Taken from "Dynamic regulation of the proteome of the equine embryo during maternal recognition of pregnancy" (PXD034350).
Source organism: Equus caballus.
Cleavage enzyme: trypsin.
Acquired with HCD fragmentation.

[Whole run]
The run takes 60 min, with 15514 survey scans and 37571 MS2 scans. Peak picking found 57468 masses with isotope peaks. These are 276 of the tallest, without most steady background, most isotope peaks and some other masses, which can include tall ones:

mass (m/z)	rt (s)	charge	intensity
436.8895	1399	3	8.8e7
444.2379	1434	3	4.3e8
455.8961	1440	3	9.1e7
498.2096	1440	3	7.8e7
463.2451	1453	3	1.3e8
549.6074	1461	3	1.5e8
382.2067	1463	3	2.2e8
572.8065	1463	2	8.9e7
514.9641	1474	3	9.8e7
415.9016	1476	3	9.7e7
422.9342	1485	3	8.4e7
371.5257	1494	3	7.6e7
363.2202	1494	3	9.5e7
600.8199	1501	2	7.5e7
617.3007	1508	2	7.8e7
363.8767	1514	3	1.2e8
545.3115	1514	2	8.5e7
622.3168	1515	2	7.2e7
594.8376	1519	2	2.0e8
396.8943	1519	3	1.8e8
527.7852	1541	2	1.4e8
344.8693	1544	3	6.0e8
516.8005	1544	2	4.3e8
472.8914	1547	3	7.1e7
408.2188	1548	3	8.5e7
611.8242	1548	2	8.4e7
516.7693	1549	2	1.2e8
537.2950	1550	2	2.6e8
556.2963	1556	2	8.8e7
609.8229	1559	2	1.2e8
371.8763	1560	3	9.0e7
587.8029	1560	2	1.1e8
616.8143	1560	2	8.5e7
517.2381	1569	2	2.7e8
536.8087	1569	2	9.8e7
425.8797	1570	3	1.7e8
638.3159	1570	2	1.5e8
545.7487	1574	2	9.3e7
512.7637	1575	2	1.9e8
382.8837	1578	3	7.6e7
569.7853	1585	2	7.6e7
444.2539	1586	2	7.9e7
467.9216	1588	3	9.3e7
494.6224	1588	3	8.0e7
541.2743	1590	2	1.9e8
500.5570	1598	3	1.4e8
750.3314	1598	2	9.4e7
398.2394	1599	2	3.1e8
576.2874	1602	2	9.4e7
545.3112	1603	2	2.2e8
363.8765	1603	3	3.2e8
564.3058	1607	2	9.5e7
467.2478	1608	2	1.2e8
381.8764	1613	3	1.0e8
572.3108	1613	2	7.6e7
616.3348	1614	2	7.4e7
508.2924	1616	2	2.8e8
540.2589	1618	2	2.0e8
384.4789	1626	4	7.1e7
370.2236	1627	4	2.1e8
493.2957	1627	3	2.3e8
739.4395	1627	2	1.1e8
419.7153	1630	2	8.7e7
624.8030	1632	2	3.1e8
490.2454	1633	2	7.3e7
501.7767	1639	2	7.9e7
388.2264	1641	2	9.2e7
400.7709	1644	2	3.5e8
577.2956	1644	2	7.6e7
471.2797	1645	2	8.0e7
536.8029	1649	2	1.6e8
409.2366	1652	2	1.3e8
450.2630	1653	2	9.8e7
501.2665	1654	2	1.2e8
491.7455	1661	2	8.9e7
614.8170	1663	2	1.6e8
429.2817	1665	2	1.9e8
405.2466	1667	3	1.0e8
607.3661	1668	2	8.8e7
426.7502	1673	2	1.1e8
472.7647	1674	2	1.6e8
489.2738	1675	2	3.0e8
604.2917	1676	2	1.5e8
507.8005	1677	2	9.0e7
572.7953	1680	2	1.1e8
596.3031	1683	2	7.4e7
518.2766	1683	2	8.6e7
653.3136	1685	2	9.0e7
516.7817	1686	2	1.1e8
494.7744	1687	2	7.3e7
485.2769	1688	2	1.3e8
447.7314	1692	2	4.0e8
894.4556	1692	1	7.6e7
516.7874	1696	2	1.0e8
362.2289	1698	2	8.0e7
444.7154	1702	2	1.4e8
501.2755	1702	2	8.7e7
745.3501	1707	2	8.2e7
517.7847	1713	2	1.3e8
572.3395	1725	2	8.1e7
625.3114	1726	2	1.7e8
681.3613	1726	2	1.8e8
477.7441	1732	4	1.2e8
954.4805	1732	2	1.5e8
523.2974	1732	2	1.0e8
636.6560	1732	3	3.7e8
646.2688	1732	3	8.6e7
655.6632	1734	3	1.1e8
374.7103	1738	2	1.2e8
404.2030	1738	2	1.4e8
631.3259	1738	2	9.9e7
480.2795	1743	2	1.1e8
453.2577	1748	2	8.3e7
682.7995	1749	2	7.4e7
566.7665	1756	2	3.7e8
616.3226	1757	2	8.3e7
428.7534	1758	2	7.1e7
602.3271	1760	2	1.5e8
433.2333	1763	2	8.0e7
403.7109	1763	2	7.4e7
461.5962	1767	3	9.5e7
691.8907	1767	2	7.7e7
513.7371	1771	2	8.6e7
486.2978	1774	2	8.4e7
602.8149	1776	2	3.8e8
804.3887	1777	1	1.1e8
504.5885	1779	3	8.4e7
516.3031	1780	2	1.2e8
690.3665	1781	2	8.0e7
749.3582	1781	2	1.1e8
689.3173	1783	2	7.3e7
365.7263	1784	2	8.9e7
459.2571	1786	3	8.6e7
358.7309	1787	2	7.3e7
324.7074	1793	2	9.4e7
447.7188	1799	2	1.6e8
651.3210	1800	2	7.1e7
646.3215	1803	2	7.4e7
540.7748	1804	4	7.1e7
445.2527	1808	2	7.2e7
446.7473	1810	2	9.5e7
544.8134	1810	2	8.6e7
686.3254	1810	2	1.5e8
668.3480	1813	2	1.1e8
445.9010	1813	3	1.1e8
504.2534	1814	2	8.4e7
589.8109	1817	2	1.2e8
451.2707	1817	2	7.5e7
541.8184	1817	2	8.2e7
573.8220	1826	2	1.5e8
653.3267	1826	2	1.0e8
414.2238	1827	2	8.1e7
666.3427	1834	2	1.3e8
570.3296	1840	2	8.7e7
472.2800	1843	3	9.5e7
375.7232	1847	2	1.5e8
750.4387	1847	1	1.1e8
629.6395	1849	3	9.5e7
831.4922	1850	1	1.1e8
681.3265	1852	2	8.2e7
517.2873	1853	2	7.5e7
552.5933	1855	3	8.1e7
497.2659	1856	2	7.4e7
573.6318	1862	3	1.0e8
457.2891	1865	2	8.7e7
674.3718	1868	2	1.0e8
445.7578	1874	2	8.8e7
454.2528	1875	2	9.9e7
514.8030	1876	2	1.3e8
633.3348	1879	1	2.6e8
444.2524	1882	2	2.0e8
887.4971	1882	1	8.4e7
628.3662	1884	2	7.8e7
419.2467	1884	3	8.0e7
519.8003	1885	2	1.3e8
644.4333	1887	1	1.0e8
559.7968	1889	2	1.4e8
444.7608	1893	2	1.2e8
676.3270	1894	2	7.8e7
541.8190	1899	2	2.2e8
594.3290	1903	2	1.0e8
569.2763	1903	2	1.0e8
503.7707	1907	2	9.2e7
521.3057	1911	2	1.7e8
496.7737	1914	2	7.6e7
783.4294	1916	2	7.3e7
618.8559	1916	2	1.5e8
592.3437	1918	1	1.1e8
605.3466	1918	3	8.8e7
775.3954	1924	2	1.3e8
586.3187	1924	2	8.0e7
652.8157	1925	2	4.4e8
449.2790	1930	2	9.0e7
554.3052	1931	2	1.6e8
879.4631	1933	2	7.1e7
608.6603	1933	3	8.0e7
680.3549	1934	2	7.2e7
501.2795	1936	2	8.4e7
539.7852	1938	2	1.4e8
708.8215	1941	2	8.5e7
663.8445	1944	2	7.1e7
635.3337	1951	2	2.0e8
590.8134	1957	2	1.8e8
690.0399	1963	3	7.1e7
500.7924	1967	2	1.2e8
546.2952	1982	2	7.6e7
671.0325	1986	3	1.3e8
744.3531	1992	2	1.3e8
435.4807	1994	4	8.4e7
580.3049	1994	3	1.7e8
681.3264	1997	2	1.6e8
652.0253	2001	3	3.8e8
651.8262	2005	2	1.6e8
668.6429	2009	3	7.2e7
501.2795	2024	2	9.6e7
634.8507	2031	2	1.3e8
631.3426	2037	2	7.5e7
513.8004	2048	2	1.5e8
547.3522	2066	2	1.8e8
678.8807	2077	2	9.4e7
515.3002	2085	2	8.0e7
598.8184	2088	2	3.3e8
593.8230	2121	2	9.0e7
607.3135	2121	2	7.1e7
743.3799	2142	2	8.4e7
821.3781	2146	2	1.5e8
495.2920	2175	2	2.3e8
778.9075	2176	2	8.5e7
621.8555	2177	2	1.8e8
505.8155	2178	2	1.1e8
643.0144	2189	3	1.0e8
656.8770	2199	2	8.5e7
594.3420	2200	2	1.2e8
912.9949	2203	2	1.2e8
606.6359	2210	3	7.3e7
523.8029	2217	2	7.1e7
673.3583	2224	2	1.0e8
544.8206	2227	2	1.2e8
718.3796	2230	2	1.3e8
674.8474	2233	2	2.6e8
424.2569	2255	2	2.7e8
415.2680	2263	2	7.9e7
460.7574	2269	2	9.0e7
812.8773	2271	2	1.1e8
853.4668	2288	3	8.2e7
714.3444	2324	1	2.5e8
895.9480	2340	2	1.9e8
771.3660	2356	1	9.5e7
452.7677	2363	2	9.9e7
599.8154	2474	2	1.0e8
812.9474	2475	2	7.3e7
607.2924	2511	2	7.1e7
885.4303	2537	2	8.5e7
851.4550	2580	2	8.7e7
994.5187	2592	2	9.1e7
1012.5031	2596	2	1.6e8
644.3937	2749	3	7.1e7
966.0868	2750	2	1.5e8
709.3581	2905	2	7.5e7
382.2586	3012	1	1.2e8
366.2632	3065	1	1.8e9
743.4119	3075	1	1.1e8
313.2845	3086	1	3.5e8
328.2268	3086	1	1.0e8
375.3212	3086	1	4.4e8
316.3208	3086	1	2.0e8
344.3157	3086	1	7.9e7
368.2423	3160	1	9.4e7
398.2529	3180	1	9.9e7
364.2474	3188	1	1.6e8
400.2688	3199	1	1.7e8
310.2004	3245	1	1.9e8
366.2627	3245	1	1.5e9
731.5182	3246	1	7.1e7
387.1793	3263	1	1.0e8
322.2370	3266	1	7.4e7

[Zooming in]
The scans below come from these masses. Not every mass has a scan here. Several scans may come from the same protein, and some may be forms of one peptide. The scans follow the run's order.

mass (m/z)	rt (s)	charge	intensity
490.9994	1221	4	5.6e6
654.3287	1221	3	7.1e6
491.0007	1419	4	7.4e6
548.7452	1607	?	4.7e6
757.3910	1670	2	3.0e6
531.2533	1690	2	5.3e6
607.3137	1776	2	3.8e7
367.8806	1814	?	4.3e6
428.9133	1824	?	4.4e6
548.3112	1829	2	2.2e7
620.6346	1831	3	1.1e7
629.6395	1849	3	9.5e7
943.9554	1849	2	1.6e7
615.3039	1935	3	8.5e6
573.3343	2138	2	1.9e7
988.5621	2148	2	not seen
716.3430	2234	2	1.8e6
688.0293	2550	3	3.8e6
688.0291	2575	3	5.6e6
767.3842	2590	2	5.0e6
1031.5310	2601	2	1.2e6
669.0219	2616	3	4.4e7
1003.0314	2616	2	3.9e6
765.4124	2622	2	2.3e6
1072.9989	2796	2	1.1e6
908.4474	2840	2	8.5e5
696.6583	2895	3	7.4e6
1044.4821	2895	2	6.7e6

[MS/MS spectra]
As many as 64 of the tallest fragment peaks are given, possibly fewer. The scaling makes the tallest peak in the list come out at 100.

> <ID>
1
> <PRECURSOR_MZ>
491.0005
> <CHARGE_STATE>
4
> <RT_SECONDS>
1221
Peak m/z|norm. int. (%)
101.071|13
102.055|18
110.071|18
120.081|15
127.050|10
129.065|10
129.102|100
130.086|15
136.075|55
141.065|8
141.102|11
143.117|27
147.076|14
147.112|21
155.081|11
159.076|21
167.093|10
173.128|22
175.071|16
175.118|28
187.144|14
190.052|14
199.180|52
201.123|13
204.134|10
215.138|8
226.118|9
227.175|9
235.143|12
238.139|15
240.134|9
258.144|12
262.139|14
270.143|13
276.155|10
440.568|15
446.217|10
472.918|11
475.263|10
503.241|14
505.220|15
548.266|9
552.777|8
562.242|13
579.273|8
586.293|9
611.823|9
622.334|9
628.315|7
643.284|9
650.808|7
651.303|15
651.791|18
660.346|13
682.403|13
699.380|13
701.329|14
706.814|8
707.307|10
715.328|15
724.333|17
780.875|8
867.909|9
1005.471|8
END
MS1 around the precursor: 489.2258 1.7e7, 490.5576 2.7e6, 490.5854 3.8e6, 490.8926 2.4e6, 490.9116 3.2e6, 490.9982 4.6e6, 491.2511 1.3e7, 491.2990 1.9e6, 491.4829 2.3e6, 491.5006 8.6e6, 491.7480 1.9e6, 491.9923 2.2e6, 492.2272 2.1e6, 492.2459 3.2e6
Rank 1: no confident match

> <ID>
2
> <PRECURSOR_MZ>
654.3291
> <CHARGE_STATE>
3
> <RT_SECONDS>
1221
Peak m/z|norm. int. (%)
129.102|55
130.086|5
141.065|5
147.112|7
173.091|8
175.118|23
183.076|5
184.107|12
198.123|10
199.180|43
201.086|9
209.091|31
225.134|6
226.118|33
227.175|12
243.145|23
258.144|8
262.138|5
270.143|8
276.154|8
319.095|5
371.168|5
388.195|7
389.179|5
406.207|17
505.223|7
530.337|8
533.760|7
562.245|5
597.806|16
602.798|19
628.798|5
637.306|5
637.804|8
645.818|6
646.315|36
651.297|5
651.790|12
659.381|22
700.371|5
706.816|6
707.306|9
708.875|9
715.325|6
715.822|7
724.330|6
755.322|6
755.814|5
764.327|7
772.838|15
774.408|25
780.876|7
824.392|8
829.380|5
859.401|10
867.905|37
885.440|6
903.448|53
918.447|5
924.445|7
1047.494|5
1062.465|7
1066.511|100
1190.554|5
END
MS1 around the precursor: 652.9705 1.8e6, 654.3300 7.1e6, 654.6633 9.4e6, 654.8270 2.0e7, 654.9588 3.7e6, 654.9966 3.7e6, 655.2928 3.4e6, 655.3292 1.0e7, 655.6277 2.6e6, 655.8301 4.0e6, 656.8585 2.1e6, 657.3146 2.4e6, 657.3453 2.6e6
Rank 1: IISSIEQKEENKGGE(+57.02)DK 60%
Source protein: 14-3-3 protein epsilon (YWHAE, F6XA04), if the peptide is right
Peak identities: 147.112 (y1+), 262.138 (y2+), 505.223 (y4+), 562.245 (y5+), 1062.465 (y9+), 1190.554 (y10+), 724.330 (y12++), 780.876 (y13++), 824.392 (y14++), 867.905 (y15++), 924.445 (y16++), 227.175 (b2+), 700.371 (b12++), 129.102 (y1-H2O+), 130.086 (y1-NH3+), 651.297 (y11-NH3++), 715.325 (y12-H2O++), 715.822 (y12-NH3++), 859.401 (y15-NH3++), 199.180 (a2+), 243.145 (int KGG)

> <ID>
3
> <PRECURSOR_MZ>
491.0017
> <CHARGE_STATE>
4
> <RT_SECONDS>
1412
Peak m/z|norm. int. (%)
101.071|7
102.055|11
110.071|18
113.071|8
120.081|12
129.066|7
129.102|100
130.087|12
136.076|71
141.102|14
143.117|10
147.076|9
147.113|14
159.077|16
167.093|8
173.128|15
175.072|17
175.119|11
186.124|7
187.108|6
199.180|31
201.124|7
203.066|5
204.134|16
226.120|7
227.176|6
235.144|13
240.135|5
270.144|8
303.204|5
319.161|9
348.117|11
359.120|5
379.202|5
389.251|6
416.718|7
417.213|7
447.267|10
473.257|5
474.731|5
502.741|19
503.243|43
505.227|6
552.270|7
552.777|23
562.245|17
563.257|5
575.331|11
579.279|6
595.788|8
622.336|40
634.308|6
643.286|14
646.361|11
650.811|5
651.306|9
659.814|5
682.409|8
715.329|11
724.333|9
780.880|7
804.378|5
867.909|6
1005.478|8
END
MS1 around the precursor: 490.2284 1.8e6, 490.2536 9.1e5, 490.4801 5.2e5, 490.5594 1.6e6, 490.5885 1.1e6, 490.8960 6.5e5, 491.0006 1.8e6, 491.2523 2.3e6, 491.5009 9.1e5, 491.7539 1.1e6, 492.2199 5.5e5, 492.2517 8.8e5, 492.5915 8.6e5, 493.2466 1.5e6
Rank 1: IISSIEQKEENKGGED(+57.02)K 70%; alternatively IISSIEQKEENKGGE(+57.02)DK 5%
The peaks do not settle the modification site.
Source protein: 14-3-3 protein epsilon (YWHAE, F6XA04), if the peptide is right
Peak identities under the best match: 147.113 (y1+), 319.161 (y2+), 505.227 (y4+), 562.245 (y5+), 804.378 (y7+), 595.788 (y10++), 659.814 (y11++), 724.333 (y12++), 780.880 (y13++), 867.909 (y15++), 227.176 (b2+), 129.102 (y1-H2O+), 130.087 (y1-NH3+), 650.811 (y11-H2O++), 651.306 (y11-NH3++), 715.329 (y12-H2O++), 199.180 (a2+), 101.071 (imm. Q), 102.055 (imm. E)

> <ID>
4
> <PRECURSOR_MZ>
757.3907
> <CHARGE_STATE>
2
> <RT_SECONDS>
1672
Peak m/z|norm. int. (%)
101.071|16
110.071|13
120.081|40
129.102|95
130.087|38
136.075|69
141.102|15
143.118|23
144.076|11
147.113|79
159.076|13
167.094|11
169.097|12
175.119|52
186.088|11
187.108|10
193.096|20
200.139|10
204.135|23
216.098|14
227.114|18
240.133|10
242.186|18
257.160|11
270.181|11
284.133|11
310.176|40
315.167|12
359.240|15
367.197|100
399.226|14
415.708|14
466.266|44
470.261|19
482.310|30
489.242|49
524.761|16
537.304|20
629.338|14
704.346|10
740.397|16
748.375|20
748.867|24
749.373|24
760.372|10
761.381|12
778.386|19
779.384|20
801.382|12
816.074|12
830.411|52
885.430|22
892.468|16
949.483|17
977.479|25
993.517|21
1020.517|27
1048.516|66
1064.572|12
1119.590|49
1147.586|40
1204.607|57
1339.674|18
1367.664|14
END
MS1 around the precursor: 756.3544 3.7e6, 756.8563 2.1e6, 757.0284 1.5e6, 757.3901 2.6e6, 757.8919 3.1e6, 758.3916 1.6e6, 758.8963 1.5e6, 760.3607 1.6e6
Rank 1: not identified

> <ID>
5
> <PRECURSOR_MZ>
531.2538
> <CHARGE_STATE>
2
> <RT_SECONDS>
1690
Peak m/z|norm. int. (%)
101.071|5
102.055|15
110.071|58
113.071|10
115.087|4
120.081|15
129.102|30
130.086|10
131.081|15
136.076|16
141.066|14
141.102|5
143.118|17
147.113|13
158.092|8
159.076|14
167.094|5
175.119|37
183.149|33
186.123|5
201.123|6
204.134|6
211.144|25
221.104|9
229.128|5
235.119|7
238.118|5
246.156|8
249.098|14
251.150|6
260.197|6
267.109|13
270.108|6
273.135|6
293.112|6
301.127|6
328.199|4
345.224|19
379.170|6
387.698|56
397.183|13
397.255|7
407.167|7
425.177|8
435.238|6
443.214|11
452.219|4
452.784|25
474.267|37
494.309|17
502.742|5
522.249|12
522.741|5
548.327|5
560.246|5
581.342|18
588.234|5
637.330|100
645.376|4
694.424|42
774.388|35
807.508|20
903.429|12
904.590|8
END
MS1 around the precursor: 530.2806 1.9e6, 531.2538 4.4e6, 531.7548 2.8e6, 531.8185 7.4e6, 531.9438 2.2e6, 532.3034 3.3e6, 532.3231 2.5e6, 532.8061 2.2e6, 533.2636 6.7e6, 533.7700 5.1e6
Rank 1: GTEHYEVAR 99%
Source protein: H(+)-transporting two-sector ATPase (ATP5F1B, A0A9L0TKA3)
Peak identities: 175.119 (y1+), 246.156 (y2+), 345.224 (y3+), 474.267 (y4+), 637.330 (y5+), 774.388 (y6+), 387.698 (y6++), 903.429 (y7+), 452.219 (y7++), 502.742 (y8++), 159.076 (b2+), 425.177 (b4+), 588.234 (b5+), 158.092 (y1-NH3+), 229.128 (y2-NH3+), 328.199 (y3-NH3+), 443.214 (y7-H2O++), 141.066 (b2-H2O+), 270.108 (b3-H2O+), 407.167 (b4-H2O+), 131.081 (a2+), 397.183 (a4+), 560.246 (a5+), 522.249 (parent-H2O++), 522.741 (parent-NH3++), 249.098 (int EH-H2O), 267.109 (int EH), 273.135 (int HY-CO), 293.112 (int YE), 301.127 (int HY), 102.055 (imm. E), 110.071 (imm. H), 136.076 (imm. Y)

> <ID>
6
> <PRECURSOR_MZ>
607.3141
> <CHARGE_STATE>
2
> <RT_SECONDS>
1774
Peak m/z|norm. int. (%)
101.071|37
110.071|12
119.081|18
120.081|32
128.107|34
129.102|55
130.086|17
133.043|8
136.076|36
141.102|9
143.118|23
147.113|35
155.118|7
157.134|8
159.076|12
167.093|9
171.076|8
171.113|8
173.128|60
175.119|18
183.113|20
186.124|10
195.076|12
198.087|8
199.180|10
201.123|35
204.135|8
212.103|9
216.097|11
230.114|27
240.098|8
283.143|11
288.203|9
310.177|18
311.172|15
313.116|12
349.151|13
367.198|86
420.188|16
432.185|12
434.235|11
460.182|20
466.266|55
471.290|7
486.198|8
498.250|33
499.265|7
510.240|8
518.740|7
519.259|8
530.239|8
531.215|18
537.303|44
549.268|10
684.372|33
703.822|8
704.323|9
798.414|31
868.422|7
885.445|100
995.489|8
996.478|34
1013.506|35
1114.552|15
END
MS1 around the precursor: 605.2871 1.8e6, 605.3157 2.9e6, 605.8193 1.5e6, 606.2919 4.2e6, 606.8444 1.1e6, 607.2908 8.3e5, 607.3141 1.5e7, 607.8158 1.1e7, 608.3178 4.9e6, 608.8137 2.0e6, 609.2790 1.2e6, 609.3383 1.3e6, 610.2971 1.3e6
Rank 1: VTQSNFAVGYK 99%
Source protein: Non-selective voltage-gated ion channel VDAC1 (VDAC1, A0A9L0RQ54)
Peak identities: 147.113 (y1+), 310.177 (y2+), 367.198 (y3+), 466.266 (y4+), 537.303 (y5+), 684.372 (y6+), 798.414 (y7+), 885.445 (y8+), 1013.506 (y9+), 1114.552 (y10+), 201.123 (b2+), 129.102 (y1-H2O+), 130.086 (y1-NH3+), 868.422 (y8-NH3+), 995.489 (y9-H2O+), 996.478 (y9-NH3+), 498.250 (y9-H2O++), 549.268 (y10-NH3++), 183.113 (b2-H2O+), 311.172 (b3-H2O+), 173.128 (a2+), 143.118 (int AV-CO), 171.113 (int AV), 198.087 (int QS-H2O), 212.103 (int TQ-H2O), 216.097 (int QS), 230.114 (int TQ), 349.151 (int SNF), 420.188 (int SNFA), 101.071 (imm. Q), 120.081 (imm. F), 136.076 (imm. Y)

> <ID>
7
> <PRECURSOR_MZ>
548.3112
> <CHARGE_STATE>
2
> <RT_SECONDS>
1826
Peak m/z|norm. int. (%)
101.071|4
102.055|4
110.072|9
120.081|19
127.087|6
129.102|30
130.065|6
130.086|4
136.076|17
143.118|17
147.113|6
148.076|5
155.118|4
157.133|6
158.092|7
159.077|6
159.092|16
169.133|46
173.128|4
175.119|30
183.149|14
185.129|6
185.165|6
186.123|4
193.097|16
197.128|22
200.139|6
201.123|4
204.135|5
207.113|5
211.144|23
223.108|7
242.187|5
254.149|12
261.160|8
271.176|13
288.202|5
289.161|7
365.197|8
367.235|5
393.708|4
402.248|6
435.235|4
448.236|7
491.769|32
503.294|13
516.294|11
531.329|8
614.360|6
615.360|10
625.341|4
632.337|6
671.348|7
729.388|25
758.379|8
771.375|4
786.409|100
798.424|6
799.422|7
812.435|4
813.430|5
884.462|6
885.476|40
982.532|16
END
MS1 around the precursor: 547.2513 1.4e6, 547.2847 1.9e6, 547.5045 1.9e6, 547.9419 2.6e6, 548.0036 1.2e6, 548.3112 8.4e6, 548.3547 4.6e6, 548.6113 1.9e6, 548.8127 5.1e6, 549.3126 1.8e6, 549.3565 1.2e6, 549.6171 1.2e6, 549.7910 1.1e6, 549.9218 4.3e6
Rank 1: unidentified

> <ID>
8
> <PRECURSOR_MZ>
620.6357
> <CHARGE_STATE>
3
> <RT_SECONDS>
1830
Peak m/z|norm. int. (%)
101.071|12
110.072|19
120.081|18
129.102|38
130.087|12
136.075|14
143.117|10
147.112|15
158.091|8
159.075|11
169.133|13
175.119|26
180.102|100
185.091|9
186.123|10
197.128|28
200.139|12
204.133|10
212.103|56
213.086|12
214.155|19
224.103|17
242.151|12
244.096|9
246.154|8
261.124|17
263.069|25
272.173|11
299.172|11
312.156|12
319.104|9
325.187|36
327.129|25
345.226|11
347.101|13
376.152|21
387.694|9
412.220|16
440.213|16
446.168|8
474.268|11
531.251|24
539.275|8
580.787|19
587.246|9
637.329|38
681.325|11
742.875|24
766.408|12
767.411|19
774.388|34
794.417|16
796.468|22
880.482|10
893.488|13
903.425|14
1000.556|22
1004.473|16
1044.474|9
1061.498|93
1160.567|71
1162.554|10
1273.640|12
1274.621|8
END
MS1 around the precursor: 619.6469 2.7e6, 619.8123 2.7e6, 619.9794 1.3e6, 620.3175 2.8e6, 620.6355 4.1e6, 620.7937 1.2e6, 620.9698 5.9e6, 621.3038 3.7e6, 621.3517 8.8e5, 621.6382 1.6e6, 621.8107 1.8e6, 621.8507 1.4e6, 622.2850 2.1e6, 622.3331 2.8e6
Relative to scan 5, this peptide measures about 798.39 Da heavier. Shared peaks include that scan's y1+, y2+, y3+, y4+, y5+, y6+, y6++ and y7+.
Rank 1: IM(+15.99)DPNIVGTEHYEVAR 99%
Source protein: H(+)-transporting two-sector ATPase (ATP5F1B, A0A9L0TKA3)
Peak identities: 175.119 (y1+), 246.154 (y2+), 345.226 (y3+), 474.268 (y4+), 637.329 (y5+), 774.388 (y6+), 387.694 (y6++), 903.425 (y7+), 1004.473 (y8+), 1061.498 (y9+), 531.251 (y9++), 1160.567 (y10+), 580.787 (y10++), 1273.640 (y11+), 742.875 (y13++), 261.124 (b2+), 376.152 (b3+), 587.246 (b5+), 158.091 (y1-NH3+), 1044.474 (y9-NH3+), 197.128 (b2-CH4SO+), 312.156 (b3-CH4SO+), 159.075 (int GT), 185.091 (int DP-CO), 212.103 (int PN), 213.086 (int DP), 263.069 (int M(+15.99)D), 325.187 (int PNI), 327.129 (int DPN), 440.213 (int DPNI), 110.072 (imm. H), 136.075 (imm. Y)

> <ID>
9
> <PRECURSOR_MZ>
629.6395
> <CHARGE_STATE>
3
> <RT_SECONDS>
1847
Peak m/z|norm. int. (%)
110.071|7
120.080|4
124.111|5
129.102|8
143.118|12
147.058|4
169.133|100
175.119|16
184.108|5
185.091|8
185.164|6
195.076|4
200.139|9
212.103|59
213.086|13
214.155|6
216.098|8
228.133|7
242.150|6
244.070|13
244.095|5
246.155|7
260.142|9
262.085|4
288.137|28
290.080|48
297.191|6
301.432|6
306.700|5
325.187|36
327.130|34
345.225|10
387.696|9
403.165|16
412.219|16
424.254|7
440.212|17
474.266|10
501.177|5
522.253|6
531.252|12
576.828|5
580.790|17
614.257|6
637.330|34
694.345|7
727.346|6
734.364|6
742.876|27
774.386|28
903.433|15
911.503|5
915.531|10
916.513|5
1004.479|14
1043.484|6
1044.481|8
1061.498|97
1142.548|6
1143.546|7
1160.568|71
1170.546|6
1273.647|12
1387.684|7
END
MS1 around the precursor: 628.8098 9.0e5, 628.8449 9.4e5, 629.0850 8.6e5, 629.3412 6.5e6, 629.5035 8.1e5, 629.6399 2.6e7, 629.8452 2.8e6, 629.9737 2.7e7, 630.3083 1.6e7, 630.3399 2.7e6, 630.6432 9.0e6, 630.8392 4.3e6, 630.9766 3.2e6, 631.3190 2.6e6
Against scan 8, the neutral mass is about 27.01 Da heavier. Shared peaks include that scan's y7+, y8+, y9+, y9++, y10+, y10++, y11+ and y13++. Moved by the same mass: that scan's b2+ to 288.137, b3+ to 403.165, b5+ to 614.257.
Rank 1: (+43.01)-IMDPNIVGTEHYEVAR 85%
Source protein: H(+)-transporting two-sector ATPase (ATP5F1B, A0A9L0TKA3)
Peak identities: 175.119 (y1+), 246.155 (y2+), 345.225 (y3+), 474.266 (y4+), 637.330 (y5+), 774.386 (y6+), 387.696 (y6++), 903.433 (y7+), 1004.479 (y8+), 1061.498 (y9+), 531.252 (y9++), 1160.568 (y10+), 580.790 (y10++), 1273.647 (y11+), 1387.684 (y12+), 694.345 (y12++), 742.876 (y13++), 288.137 (b2+), 403.165 (b3+), 614.257 (b5+), 727.346 (b6+), 1043.484 (y9-H2O+), 1044.481 (y9-NH3+), 522.253 (y9-H2O++), 1142.548 (y10-H2O+), 1143.546 (y10-NH3+), 734.364 (y13-NH3++), 129.102 (a1+), 260.142 (a2+), 184.108 (int PN-CO), 185.091 (int DP-CO), 200.139 (int NI-CO), 212.103 (int PN), 213.086 (int DP), 228.133 (int NI), 325.187 (int PNI), 327.130 (int DPN), 424.254 (int PNIV), 440.212 (int DPNI), 110.071 (imm. H)

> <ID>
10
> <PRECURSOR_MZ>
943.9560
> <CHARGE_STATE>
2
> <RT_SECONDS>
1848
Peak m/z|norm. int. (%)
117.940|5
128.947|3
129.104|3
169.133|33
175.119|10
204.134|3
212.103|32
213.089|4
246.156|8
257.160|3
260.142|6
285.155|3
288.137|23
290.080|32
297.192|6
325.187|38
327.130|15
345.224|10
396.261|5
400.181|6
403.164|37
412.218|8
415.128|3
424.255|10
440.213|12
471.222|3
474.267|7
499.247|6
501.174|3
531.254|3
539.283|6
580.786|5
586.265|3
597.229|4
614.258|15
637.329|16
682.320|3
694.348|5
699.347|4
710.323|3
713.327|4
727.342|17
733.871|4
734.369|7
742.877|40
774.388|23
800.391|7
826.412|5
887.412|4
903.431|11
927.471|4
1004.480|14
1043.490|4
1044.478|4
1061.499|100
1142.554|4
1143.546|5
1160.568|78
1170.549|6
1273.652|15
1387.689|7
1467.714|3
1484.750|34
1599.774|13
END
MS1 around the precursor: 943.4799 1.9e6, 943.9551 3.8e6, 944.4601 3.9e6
Rank 1: (+43.01)-IMDPNIVGTEHYEVAR 30%
Source protein: H(+)-transporting two-sector ATPase (ATP5F1B, A0A9L0TKA3), if the peptide is right
Peak identities: 175.119 (y1+), 246.156 (y2+), 345.224 (y3+), 474.267 (y4+), 637.329 (y5+), 774.388 (y6+), 903.431 (y7+), 1004.480 (y8+), 1061.499 (y9+), 531.254 (y9++), 1160.568 (y10+), 580.786 (y10++), 1273.652 (y11+), 1387.689 (y12+), 694.348 (y12++), 1484.750 (y13+), 742.877 (y13++), 1599.774 (y14+), 800.391 (y14++), 288.137 (b2+), 403.164 (b3+), 614.258 (b5+), 727.342 (b6+), 826.412 (b7+), 1043.490 (y9-H2O+), 1044.478 (y9-NH3+), 1142.554 (y10-H2O+), 1143.546 (y10-NH3+), 1467.714 (y13-NH3+), 733.871 (y13-H2O++), 734.369 (y13-NH3++), 597.229 (b5-NH3+), 710.323 (b6-NH3+), 129.104 (a1+), 260.142 (a2+), 586.265 (a5+), 699.347 (a6+), 212.103 (int PN), 213.089 (int DP), 325.187 (int PNI), 327.130 (int DPN), 424.255 (int PNIV), 440.213 (int DPNI)

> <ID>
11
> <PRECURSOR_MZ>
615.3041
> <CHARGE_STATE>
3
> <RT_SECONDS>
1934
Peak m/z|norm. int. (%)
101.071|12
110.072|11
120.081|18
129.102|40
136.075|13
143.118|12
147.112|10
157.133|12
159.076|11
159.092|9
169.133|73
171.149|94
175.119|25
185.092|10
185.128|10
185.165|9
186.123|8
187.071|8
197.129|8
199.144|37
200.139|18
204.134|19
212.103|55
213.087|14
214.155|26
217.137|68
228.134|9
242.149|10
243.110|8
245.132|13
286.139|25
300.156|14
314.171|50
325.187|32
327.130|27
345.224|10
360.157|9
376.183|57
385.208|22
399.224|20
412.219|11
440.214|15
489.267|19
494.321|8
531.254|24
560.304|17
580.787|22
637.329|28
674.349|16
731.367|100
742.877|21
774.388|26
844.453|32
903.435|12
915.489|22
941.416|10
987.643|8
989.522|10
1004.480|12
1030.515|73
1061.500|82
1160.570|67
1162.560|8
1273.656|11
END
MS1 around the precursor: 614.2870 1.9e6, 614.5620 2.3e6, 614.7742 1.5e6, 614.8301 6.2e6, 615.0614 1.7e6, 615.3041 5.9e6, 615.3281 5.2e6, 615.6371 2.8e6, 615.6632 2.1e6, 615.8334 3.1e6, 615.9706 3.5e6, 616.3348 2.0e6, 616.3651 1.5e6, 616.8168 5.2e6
Compared with scan 8, the neutral mass is about 15.99 Da lighter. Recurring here: that scan's y7+, y8+, y9+, y9++, y10+, y10++, y11+ and y13++. Moved by the same mass: that scan's b2+ to 245.132, b3+ to 360.157.
Rank 1: IMDPNIVGTEHYEVAR 99%
Source protein: H(+)-transporting two-sector ATPase (ATP5F1B, A0A9L0TKA3)
Peak identities: 175.119 (y1+), 345.224 (y3+), 637.329 (y5+), 774.388 (y6+), 903.435 (y7+), 1004.480 (y8+), 1061.500 (y9+), 531.254 (y9++), 1160.570 (y10+), 580.787 (y10++), 1273.656 (y11+), 742.877 (y13++), 245.132 (b2+), 360.157 (b3+), 217.137 (a2+), 300.156 (int EVA), 325.187 (int PNI), 327.130 (int DPN), 440.214 (int DPNI), 110.072 (imm. H), 136.075 (imm. Y)

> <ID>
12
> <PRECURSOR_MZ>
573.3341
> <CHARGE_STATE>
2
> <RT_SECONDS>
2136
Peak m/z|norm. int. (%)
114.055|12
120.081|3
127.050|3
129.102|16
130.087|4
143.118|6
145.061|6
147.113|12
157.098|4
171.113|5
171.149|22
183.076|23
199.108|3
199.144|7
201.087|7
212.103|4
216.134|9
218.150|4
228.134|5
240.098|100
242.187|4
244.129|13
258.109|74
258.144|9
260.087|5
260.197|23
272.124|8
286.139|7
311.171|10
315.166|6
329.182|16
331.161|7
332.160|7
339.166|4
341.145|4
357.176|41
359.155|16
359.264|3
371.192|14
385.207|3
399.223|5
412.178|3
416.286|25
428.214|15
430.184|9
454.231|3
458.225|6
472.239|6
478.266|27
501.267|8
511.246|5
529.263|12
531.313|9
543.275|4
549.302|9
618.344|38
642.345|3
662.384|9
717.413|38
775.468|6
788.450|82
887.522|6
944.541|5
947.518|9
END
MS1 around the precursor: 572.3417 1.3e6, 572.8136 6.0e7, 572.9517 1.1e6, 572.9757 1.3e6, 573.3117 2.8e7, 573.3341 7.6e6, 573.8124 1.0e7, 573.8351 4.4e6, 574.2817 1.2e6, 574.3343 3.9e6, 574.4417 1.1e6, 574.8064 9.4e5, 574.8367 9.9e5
Rank 1: VVD(+57.02)LLAPYAK 40%
Source protein: H(+)-transporting two-sector ATPase (ATP5F1B, A0A9L0TKA3), if the peptide is right
Peak identities: 147.113 (y1+), 218.150 (y2+), 478.266 (y4+), 549.302 (y5+), 662.384 (y6+), 775.468 (y7+), 947.518 (y8+), 199.144 (b2+), 371.192 (b3+), 129.102 (y1-H2O+), 130.087 (y1-NH3+), 171.149 (a2+)

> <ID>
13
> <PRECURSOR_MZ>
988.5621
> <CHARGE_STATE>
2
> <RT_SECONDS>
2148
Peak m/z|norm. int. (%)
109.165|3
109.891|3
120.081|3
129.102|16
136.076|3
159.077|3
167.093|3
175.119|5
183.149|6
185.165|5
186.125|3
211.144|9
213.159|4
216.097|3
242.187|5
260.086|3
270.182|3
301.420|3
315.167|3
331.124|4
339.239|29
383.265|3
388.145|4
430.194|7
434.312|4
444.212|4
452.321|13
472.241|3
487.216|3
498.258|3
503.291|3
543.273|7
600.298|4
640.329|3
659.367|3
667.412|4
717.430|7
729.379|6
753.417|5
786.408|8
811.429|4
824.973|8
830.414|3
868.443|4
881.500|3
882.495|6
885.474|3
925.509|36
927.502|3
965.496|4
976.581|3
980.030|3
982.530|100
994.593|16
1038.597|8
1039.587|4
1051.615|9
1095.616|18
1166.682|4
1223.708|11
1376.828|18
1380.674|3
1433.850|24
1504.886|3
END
Rank 1: VLDSGAPIKIPVGPE(+57.02)TLGR 45%
Source protein: H(+)-transporting two-sector ATPase (ATP5F1B, A0A9L0TKA3), if the peptide is right
Peak identities: 175.119 (y1+), 729.379 (y6+), 786.408 (y7+), 885.474 (y8+), 982.530 (y9+), 1095.616 (y10+), 1223.708 (y11+), 1433.850 (y13+), 717.430 (y13++), 1504.886 (y14+), 824.973 (y16++), 882.495 (y17++), 213.159 (b2+), 472.241 (b5+), 543.273 (b6+), 640.329 (b7+), 753.417 (b8+), 881.500 (b9+), 994.593 (b10+), 868.443 (y8-NH3+), 965.496 (y9-NH3+), 976.581 (b10-H2O+), 185.165 (a2+), 183.149 (int PI-CO), 211.144 (int PI), 216.097 (int SGA), 242.187 (int IK), 260.086 (int DSG), 331.124 (int DSGA), 339.239 (int PIK), 452.321 (int PIKI), 498.258 (int PE(+57.02)TL)

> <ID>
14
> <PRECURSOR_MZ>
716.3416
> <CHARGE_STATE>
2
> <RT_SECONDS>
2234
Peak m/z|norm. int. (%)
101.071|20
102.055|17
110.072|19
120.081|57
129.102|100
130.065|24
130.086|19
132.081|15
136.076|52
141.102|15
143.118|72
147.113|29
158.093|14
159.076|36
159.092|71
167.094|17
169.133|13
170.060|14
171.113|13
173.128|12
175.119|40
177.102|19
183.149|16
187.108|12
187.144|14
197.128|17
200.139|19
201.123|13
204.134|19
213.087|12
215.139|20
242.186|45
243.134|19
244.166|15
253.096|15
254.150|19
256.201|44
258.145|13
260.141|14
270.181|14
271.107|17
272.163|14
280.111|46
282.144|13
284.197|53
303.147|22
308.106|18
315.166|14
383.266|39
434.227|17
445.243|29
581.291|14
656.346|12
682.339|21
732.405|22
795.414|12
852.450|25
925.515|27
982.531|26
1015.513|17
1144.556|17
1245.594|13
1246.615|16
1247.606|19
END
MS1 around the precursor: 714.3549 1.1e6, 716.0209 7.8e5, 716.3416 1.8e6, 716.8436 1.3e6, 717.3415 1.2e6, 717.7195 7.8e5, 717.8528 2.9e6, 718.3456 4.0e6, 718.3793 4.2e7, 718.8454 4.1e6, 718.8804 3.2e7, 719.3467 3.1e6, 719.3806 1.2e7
Rank 1: WTEYGLTFTE(+57.02)K 75%
Source protein: Non-selective voltage-gated ion channel VDAC1 (VDAC1, A0A9L0RQ54), if the peptide is right
Peak identities: 147.113 (y1+), 434.227 (y3+), 581.291 (y4+), 682.339 (y5+), 795.414 (y6+), 852.450 (y7+), 1015.513 (y8+), 1144.556 (y9+), 1245.594 (y10+), 129.102 (y1-H2O+), 130.086 (y1-NH3+), 315.166 (y2-H2O+), 260.141 (a2+), 102.055 (imm. E), 120.081 (imm. F), 136.076 (imm. Y), 159.092 (imm. W)

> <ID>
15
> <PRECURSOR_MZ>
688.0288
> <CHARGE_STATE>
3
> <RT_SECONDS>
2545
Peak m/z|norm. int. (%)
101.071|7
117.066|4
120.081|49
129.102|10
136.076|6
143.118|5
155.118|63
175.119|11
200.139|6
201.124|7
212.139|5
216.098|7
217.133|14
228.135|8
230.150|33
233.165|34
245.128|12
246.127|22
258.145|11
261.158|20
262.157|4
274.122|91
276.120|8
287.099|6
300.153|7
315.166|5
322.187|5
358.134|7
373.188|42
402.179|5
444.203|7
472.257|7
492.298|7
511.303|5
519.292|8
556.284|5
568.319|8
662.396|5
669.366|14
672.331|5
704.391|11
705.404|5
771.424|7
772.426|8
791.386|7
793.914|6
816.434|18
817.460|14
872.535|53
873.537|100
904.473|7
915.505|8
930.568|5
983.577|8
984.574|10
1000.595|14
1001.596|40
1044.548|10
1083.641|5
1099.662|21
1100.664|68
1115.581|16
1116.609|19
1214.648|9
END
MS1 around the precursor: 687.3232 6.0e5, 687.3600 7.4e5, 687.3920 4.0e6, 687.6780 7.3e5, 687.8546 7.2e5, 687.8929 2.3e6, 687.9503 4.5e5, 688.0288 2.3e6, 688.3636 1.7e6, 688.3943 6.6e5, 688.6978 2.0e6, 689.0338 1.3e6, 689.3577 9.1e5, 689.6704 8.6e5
Rank 1: FLSQPFQVAEVFTGH(+57.02)LGK 70%
Source protein: H(+)-transporting two-sector ATPase (ATP5F1B, A0A9L0TKA3), if the peptide is right
Peak identities: 511.303 (y4+), 568.319 (y5+), 669.366 (y6+), 816.434 (y7+), 915.505 (y8+), 1044.548 (y9+), 1115.581 (y10+), 1214.648 (y11+), 793.914 (y14++), 261.158 (b2+), 129.102 (y1-H2O+), 233.165 (a2+), 101.071 (imm. Q), 120.081 (imm. F)

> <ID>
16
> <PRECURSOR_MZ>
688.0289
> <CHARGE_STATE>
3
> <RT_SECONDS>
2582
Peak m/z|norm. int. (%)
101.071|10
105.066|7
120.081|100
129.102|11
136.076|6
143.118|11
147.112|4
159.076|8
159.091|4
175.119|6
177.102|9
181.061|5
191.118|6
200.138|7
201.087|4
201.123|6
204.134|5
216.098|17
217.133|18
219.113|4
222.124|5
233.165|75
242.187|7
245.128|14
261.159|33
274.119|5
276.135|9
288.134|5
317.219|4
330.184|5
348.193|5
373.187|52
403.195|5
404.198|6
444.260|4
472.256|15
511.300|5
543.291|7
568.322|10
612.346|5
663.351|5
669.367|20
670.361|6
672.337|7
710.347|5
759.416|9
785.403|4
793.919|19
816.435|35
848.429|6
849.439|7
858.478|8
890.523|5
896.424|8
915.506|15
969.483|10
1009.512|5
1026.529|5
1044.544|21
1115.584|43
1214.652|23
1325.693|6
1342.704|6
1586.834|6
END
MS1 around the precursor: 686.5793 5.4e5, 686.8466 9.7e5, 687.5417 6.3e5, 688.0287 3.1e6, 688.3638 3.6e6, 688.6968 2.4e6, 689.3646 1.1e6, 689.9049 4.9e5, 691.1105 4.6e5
Rank 1: FLSQPFQVAEVFTGH(+57.02)LGK 90%
Source protein: H(+)-transporting two-sector ATPase (ATP5F1B, A0A9L0TKA3)
Peak identities: 147.112 (y1+), 204.134 (y2+), 317.219 (y3+), 511.300 (y4+), 568.322 (y5+), 669.367 (y6+), 816.435 (y7+), 915.506 (y8+), 1044.544 (y9+), 1115.584 (y10+), 1214.652 (y11+), 1342.704 (y12+), 1586.834 (y14+), 793.919 (y14++), 261.159 (b2+), 348.193 (b3+), 848.429 (b7+), 129.102 (y1-H2O+), 1026.529 (y9-H2O+), 1325.693 (y12-NH3+), 663.351 (y12-NH3++), 785.403 (y14-NH3++), 849.439 (y15-NH3++), 330.184 (b3-H2O+), 233.165 (a2+), 159.076 (int TG), 201.087 (int AE), 201.123 (int LS), 216.098 (int SQ), 217.133 (int PF-CO), 245.128 (int PF), 276.135 (int FQ), 373.187 (int QPF), 472.256 (int PFQV), 543.291 (int PFQVA), 672.337 (int PFQVAE), 101.071 (imm. Q), 120.081 (imm. F)

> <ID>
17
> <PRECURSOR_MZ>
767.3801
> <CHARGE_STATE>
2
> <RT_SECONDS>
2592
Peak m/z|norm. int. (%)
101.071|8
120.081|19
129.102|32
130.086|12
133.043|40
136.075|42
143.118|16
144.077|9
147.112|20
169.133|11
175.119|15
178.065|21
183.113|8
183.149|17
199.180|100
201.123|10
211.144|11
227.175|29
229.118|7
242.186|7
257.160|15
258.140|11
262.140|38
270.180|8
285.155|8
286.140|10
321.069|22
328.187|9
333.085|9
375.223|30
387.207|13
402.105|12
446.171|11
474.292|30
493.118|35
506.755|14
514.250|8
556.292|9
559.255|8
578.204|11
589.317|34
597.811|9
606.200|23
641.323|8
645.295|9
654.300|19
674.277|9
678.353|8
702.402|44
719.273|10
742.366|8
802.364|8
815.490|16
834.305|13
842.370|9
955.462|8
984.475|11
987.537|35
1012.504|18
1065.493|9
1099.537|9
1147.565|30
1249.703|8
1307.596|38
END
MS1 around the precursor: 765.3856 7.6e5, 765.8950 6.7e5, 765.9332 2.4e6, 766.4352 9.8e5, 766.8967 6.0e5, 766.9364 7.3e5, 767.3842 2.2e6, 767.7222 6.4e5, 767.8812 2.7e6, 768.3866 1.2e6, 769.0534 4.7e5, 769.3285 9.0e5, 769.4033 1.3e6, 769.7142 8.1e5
Rank 1: LIC(+57.02)C(+57.02)D(+57.02)ILDVLDK 90%
Source protein: 14-3-3 protein epsilon (YWHAE, F6XA04)
Peak identities: 147.112 (y1+), 262.140 (y2+), 375.223 (y3+), 474.292 (y4+), 589.317 (y5+), 702.402 (y6+), 815.490 (y7+), 987.537 (y8+), 1147.565 (y9+), 1307.596 (y10+), 654.300 (y10++), 227.175 (b2+), 387.207 (b3+), 129.102 (y1-H2O+), 130.086 (y1-NH3+), 645.295 (y10-H2O++), 199.180 (a2+), 201.123 (int LD-CO), 229.118 (int LD), 286.140 (int D(+57.02)I), 321.069 (int C(+57.02)C(+57.02)), 328.187 (int LDV), 333.085 (int C(+57.02)D(+57.02)), 446.171 (int C(+57.02)D(+57.02)I), 493.118 (int C(+57.02)C(+57.02)D(+57.02)), 514.250 (int D(+57.02)ILD), 559.255 (int C(+57.02)D(+57.02)IL), 606.200 (int IC(+57.02)C(+57.02)D(+57.02)), 133.043 (imm. C(cam))

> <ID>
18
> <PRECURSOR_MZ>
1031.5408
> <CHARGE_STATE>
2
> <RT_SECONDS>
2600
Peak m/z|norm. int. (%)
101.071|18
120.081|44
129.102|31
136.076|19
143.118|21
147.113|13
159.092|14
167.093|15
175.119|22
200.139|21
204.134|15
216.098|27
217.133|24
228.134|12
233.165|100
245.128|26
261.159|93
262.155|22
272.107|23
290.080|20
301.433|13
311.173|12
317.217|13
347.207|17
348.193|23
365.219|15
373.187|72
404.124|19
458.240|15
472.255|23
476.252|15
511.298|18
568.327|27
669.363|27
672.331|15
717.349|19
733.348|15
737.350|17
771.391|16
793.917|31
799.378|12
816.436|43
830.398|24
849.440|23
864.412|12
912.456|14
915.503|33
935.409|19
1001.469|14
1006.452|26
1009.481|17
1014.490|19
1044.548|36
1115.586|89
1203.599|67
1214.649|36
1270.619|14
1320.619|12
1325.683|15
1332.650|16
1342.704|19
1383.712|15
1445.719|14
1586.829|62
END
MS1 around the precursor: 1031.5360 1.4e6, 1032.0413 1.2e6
The same neutral mass as scan 16, at another charge and at about the same time. The peaks in common include scan 16's y7+, y8+, y9+, y10+, y11+, y12+, y14+ and y14++.
Rank 1: FLSQPFQVAEVFTGH(+57.02)LGK 90%
Source protein: H(+)-transporting two-sector ATPase (ATP5F1B, A0A9L0TKA3)
Peak identities: 147.113 (y1+), 204.134 (y2+), 317.217 (y3+), 511.298 (y4+), 568.327 (y5+), 669.363 (y6+), 816.436 (y7+), 915.503 (y8+), 1044.548 (y9+), 1115.586 (y10+), 1214.649 (y11+), 1342.704 (y12+), 1586.829 (y14+), 793.917 (y14++), 261.159 (b2+), 348.193 (b3+), 476.252 (b4+), 129.102 (y1-H2O+), 1325.683 (y12-NH3+), 849.440 (y15-NH3++), 458.240 (b4-H2O+), 233.165 (a2+), 200.139 (int QV-CO), 216.098 (int SQ), 217.133 (int PF-CO), 228.134 (int QV), 245.128 (int PF), 373.187 (int QPF), 472.255 (int PFQV), 672.331 (int PFQVAE), 101.071 (imm. Q), 120.081 (imm. F)

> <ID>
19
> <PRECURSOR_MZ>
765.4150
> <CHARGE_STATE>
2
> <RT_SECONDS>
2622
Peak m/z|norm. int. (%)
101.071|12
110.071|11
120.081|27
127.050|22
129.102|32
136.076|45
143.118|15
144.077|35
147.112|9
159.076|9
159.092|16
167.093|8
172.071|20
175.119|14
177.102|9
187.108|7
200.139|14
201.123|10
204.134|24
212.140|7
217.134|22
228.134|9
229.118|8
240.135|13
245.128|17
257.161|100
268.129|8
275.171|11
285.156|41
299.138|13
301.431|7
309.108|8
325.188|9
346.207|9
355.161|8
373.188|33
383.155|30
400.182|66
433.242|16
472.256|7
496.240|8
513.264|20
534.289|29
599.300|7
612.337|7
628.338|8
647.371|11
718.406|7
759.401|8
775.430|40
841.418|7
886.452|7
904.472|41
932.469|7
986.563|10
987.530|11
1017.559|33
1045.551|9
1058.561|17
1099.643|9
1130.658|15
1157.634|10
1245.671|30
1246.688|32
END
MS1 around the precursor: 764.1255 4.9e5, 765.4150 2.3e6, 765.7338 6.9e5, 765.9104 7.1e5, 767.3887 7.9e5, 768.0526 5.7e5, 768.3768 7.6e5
Rank 1: PFQVAEVFTGHLGK 90%
Source protein: H(+)-transporting two-sector ATPase (ATP5F1B, A0A9L0TKA3)
Peak identities: 147.112 (y1+), 204.134 (y2+), 612.337 (y6+), 759.401 (y7+), 987.530 (y9+), 1058.561 (y10+), 1157.634 (y11+), 245.128 (b2+), 373.188 (b3+), 472.256 (b4+), 129.102 (y1-H2O+), 187.108 (y2-NH3+), 217.134 (a2+), 101.071 (imm. Q), 110.071 (imm. H), 120.081 (imm. F)

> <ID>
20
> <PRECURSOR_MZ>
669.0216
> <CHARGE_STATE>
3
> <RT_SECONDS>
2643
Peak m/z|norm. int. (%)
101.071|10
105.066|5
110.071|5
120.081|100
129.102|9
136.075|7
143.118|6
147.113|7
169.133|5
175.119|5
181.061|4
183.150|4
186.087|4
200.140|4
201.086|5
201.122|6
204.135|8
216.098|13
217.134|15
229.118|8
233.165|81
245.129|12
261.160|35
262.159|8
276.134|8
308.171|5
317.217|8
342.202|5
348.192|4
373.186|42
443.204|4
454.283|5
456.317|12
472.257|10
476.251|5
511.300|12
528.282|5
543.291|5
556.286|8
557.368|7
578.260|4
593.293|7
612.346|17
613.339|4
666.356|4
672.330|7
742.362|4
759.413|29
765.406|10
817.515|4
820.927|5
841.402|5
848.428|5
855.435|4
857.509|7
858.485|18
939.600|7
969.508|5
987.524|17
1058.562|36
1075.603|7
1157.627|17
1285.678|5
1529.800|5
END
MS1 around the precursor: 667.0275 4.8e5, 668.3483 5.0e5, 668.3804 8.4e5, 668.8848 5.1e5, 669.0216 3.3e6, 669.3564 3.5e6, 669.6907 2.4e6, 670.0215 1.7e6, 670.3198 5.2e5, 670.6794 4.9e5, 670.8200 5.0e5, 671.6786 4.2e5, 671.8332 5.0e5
Against scan 16, the neutral mass is about 57.02 Da lighter. Shared peaks include scan 16's b2+, b3+, b7+, y1+, y2+ and y3+. Moved by the same mass: that scan's y4+ to 454.283, y5+ to 511.300, y6+ to 612.346, y7+ to 759.413, y8+ to 858.485.
Rank 1: FLSQPFQVAEVFTGHLGK 99%
Source protein: H(+)-transporting two-sector ATPase (ATP5F1B, A0A9L0TKA3)
Peak identities: 147.113 (y1+), 204.135 (y2+), 317.217 (y3+), 454.283 (y4+), 511.300 (y5+), 612.346 (y6+), 759.413 (y7+), 858.485 (y8+), 987.524 (y9+), 1058.562 (y10+), 1157.627 (y11+), 1285.678 (y12+), 1529.800 (y14+), 765.406 (y14++), 261.160 (b2+), 348.192 (b3+), 476.251 (b4+), 848.428 (b7+), 129.102 (y1-H2O+), 969.508 (y9-H2O+), 820.927 (y15-NH3++), 233.165 (a2+), 201.086 (int AE), 201.122 (int LS), 216.098 (int SQ), 217.134 (int PF-CO), 229.118 (int EV), 245.129 (int PF), 276.134 (int FQ), 308.171 (int GHL), 373.186 (int QPF), 443.204 (int FTGH), 472.257 (int PFQV), 543.291 (int PFQVA), 672.330 (int PFQVAE), 101.071 (imm. Q), 110.071 (imm. H), 120.081 (imm. F)

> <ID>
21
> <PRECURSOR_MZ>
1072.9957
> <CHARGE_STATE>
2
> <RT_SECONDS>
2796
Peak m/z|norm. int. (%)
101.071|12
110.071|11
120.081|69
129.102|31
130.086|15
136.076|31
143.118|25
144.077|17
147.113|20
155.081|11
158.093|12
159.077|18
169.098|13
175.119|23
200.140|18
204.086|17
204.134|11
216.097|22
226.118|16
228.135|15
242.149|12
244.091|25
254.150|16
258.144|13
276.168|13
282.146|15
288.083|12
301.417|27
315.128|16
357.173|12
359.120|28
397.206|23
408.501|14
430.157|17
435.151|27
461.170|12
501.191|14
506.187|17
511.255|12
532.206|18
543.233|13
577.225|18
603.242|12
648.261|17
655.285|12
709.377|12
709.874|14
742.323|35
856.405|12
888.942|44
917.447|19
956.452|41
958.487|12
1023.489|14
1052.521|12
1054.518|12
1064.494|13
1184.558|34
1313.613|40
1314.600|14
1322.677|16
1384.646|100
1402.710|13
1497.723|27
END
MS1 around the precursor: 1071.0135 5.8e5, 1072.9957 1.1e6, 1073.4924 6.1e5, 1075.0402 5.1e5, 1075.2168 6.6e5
Rank 1: AAFD(+57.02)DAIAELDTLSEESYK 30%; alternatively AAFDD(+57.02)AIAELDTLSEESYK 25%; alternatively (+57.02)-AAFDDAIAELDTLSEESYK 15%
The peaks do not settle the modification site.
Source protein: 14-3-3 protein epsilon (YWHAE, F6XA04), if the peptide is right
Peak identities under the best match: 147.113 (y1+), 397.206 (y3+), 655.285 (y5+), 742.323 (y6+), 956.452 (y8+), 1184.558 (y10+), 1313.613 (y11+), 1384.646 (y12+), 1497.723 (y13+), 577.225 (b5+), 648.261 (b6+), 129.102 (y1-H2O+), 130.086 (y1-NH3+), 1064.494 (parent-NH3++), 359.120 (int D(+57.02)DA), 435.151 (int FD(+57.02)D), 506.187 (int AFD(+57.02)D), 120.081 (imm. F), 136.076 (imm. Y)

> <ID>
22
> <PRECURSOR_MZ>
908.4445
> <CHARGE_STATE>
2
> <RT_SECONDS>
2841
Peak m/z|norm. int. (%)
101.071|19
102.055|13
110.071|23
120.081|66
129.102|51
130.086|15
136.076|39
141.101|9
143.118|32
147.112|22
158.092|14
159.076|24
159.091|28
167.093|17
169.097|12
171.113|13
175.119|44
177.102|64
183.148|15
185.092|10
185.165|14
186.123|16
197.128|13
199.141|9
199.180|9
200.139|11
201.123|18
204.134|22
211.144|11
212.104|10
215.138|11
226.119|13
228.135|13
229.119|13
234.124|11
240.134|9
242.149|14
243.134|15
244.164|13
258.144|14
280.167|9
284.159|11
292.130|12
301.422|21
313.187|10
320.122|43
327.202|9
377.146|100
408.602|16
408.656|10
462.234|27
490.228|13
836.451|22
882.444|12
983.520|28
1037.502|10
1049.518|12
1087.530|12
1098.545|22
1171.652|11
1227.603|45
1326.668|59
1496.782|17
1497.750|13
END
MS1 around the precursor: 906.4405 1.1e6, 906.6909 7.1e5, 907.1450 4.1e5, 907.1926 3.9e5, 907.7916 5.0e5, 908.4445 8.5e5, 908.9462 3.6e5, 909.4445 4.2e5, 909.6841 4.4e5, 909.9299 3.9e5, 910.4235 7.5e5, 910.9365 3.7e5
Rank 1: (+57.02)-FDGIVEDFNYGTLLR 50%; alternatively FD(+57.02)GIVEDFNYGTLLR 20%
The peaks do not settle the modification site.
Source protein: Polysaccharide biosynthesis domain containing 1 (PBDC1, F7BQQ6), if the peptide is right
Peak identities under the best match: 175.119 (y1+), 836.451 (y7+), 983.520 (y8+), 1098.545 (y9+), 1227.603 (y10+), 1326.668 (y11+), 1496.782 (y13+), 320.122 (b2+), 377.146 (b3+), 490.228 (b4+), 158.092 (y1-NH3+), 177.102 (a1+), 292.130 (a2+), 462.234 (a4+), 143.118 (int GI-CO), 159.076 (int GT), 171.113 (int GI), 197.128 (int TL-H2O), 201.123 (int VE-CO), 215.138 (int TL), 229.119 (int VE), 102.055 (imm. E), 120.081 (imm. F), 136.076 (imm. Y)

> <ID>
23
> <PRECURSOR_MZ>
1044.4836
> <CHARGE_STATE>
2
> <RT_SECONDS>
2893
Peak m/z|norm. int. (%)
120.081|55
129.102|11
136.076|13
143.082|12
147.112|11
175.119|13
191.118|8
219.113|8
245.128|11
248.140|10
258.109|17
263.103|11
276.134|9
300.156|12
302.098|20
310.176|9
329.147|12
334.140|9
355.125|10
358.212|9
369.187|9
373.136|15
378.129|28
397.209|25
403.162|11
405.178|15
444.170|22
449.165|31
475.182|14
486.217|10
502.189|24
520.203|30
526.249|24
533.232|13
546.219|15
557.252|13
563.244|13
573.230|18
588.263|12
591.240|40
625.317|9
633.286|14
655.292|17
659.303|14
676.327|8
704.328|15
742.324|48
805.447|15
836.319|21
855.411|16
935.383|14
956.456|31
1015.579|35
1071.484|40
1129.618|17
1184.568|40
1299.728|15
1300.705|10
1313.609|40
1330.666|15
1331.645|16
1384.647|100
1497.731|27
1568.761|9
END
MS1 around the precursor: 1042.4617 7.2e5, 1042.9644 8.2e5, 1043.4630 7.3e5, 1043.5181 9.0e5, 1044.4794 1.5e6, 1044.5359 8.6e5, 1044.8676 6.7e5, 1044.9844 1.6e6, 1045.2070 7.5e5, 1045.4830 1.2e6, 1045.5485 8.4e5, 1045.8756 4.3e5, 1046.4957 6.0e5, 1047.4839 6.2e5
Rank 1: AAFDDAIAELDTLSEESYK 99%
Source protein: 14-3-3 protein epsilon (YWHAE, F6XA04)
Peak identities: 147.112 (y1+), 310.176 (y2+), 397.209 (y3+), 526.249 (y4+), 655.292 (y5+), 742.324 (y6+), 855.411 (y7+), 956.456 (y8+), 1071.484 (y9+), 1184.568 (y10+), 1313.609 (y11+), 1384.647 (y12+), 1497.731 (y13+), 1568.761 (y14+), 143.082 (b2+), 405.178 (b4+), 520.203 (b5+), 591.240 (b6+), 704.328 (b7+), 129.102 (y1-H2O+), 502.189 (b5-H2O+), 573.230 (b6-H2O+), 563.244 (a6+), 676.327 (a7+), 191.118 (int AF-CO), 219.113 (int AF), 263.103 (int FD), 300.156 (int DAI), 302.098 (int DDA), 334.140 (int AFD), 378.129 (int FDD), 449.165 (int AFDD), 120.081 (imm. F), 136.076 (imm. Y)

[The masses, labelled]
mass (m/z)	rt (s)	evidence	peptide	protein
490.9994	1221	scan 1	unknown	-
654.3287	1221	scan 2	IISSIEQKEENKGGE(+57.02)DK (uncertain)	YWHAE, if the peptide is right
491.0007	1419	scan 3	IISSIEQKEENKGGED(+57.02)K (uncertain)	YWHAE, if the peptide is right
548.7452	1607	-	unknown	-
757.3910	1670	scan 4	unknown	-
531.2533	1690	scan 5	GTEHYEVAR	ATP5F1B
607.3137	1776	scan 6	VTQSNFAVGYK	VDAC1
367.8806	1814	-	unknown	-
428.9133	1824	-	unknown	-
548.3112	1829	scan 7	unknown	-
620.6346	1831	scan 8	IM(+15.99)DPNIVGTEHYEVAR	ATP5F1B
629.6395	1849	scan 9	(+43.01)-IMDPNIVGTEHYEVAR	ATP5F1B
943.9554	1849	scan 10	(+43.01)-IMDPNIVGTEHYEVAR (only a guess)	ATP5F1B, if the peptide is right
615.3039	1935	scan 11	IMDPNIVGTEHYEVAR	ATP5F1B
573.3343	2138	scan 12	VVD(+57.02)LLAPYAK (only a guess)	ATP5F1B, if the peptide is right
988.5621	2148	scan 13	VLDSGAPIKIPVGPE(+57.02)TLGR (only a guess)	ATP5F1B, if the peptide is right
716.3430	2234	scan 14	WTEYGLTFTE(+57.02)K (uncertain)	VDAC1, if the peptide is right
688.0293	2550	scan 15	FLSQPFQVAEVFTGH(+57.02)LGK (uncertain)	ATP5F1B, if the peptide is right
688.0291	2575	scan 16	FLSQPFQVAEVFTGH(+57.02)LGK	ATP5F1B
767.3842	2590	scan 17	LIC(+57.02)C(+57.02)D(+57.02)ILDVLDK	YWHAE
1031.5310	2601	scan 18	FLSQPFQVAEVFTGH(+57.02)LGK	ATP5F1B
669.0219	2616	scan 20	FLSQPFQVAEVFTGHLGK	ATP5F1B
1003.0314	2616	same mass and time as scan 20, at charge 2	FLSQPFQVAEVFTGHLGK	ATP5F1B
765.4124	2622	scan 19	PFQVAEVFTGHLGK	ATP5F1B
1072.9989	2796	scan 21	AAFD(+57.02)DAIAELDTLSEESYK (only a guess)	YWHAE, if the peptide is right
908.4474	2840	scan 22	(+57.02)-FDGIVEDFNYGTLLR (uncertain)	PBDC1, if the peptide is right
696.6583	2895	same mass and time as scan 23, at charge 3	AAFDDAIAELDTLSEESYK	YWHAE
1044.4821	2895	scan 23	AAFDDAIAELDTLSEESYK	YWHAE

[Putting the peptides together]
- Scans 5, 8, 9, 11, 16, 18, 19 and 20: 4 peptides of H(+)-transporting two-sector ATPase (ATP5F1B, A0A9L0TKA3). These scans cover residues 409-424 and 465-482 of its 530 residues. Scans 10, 12, 13 and 15 may belong here too.
- Scans 17 and 23: 2 peptides of 14-3-3 protein epsilon (YWHAE, F6XA04). These scans cover residues 87-98 and 189-207 of its 247 residues. Scans 2, 3 and 21 may belong here too.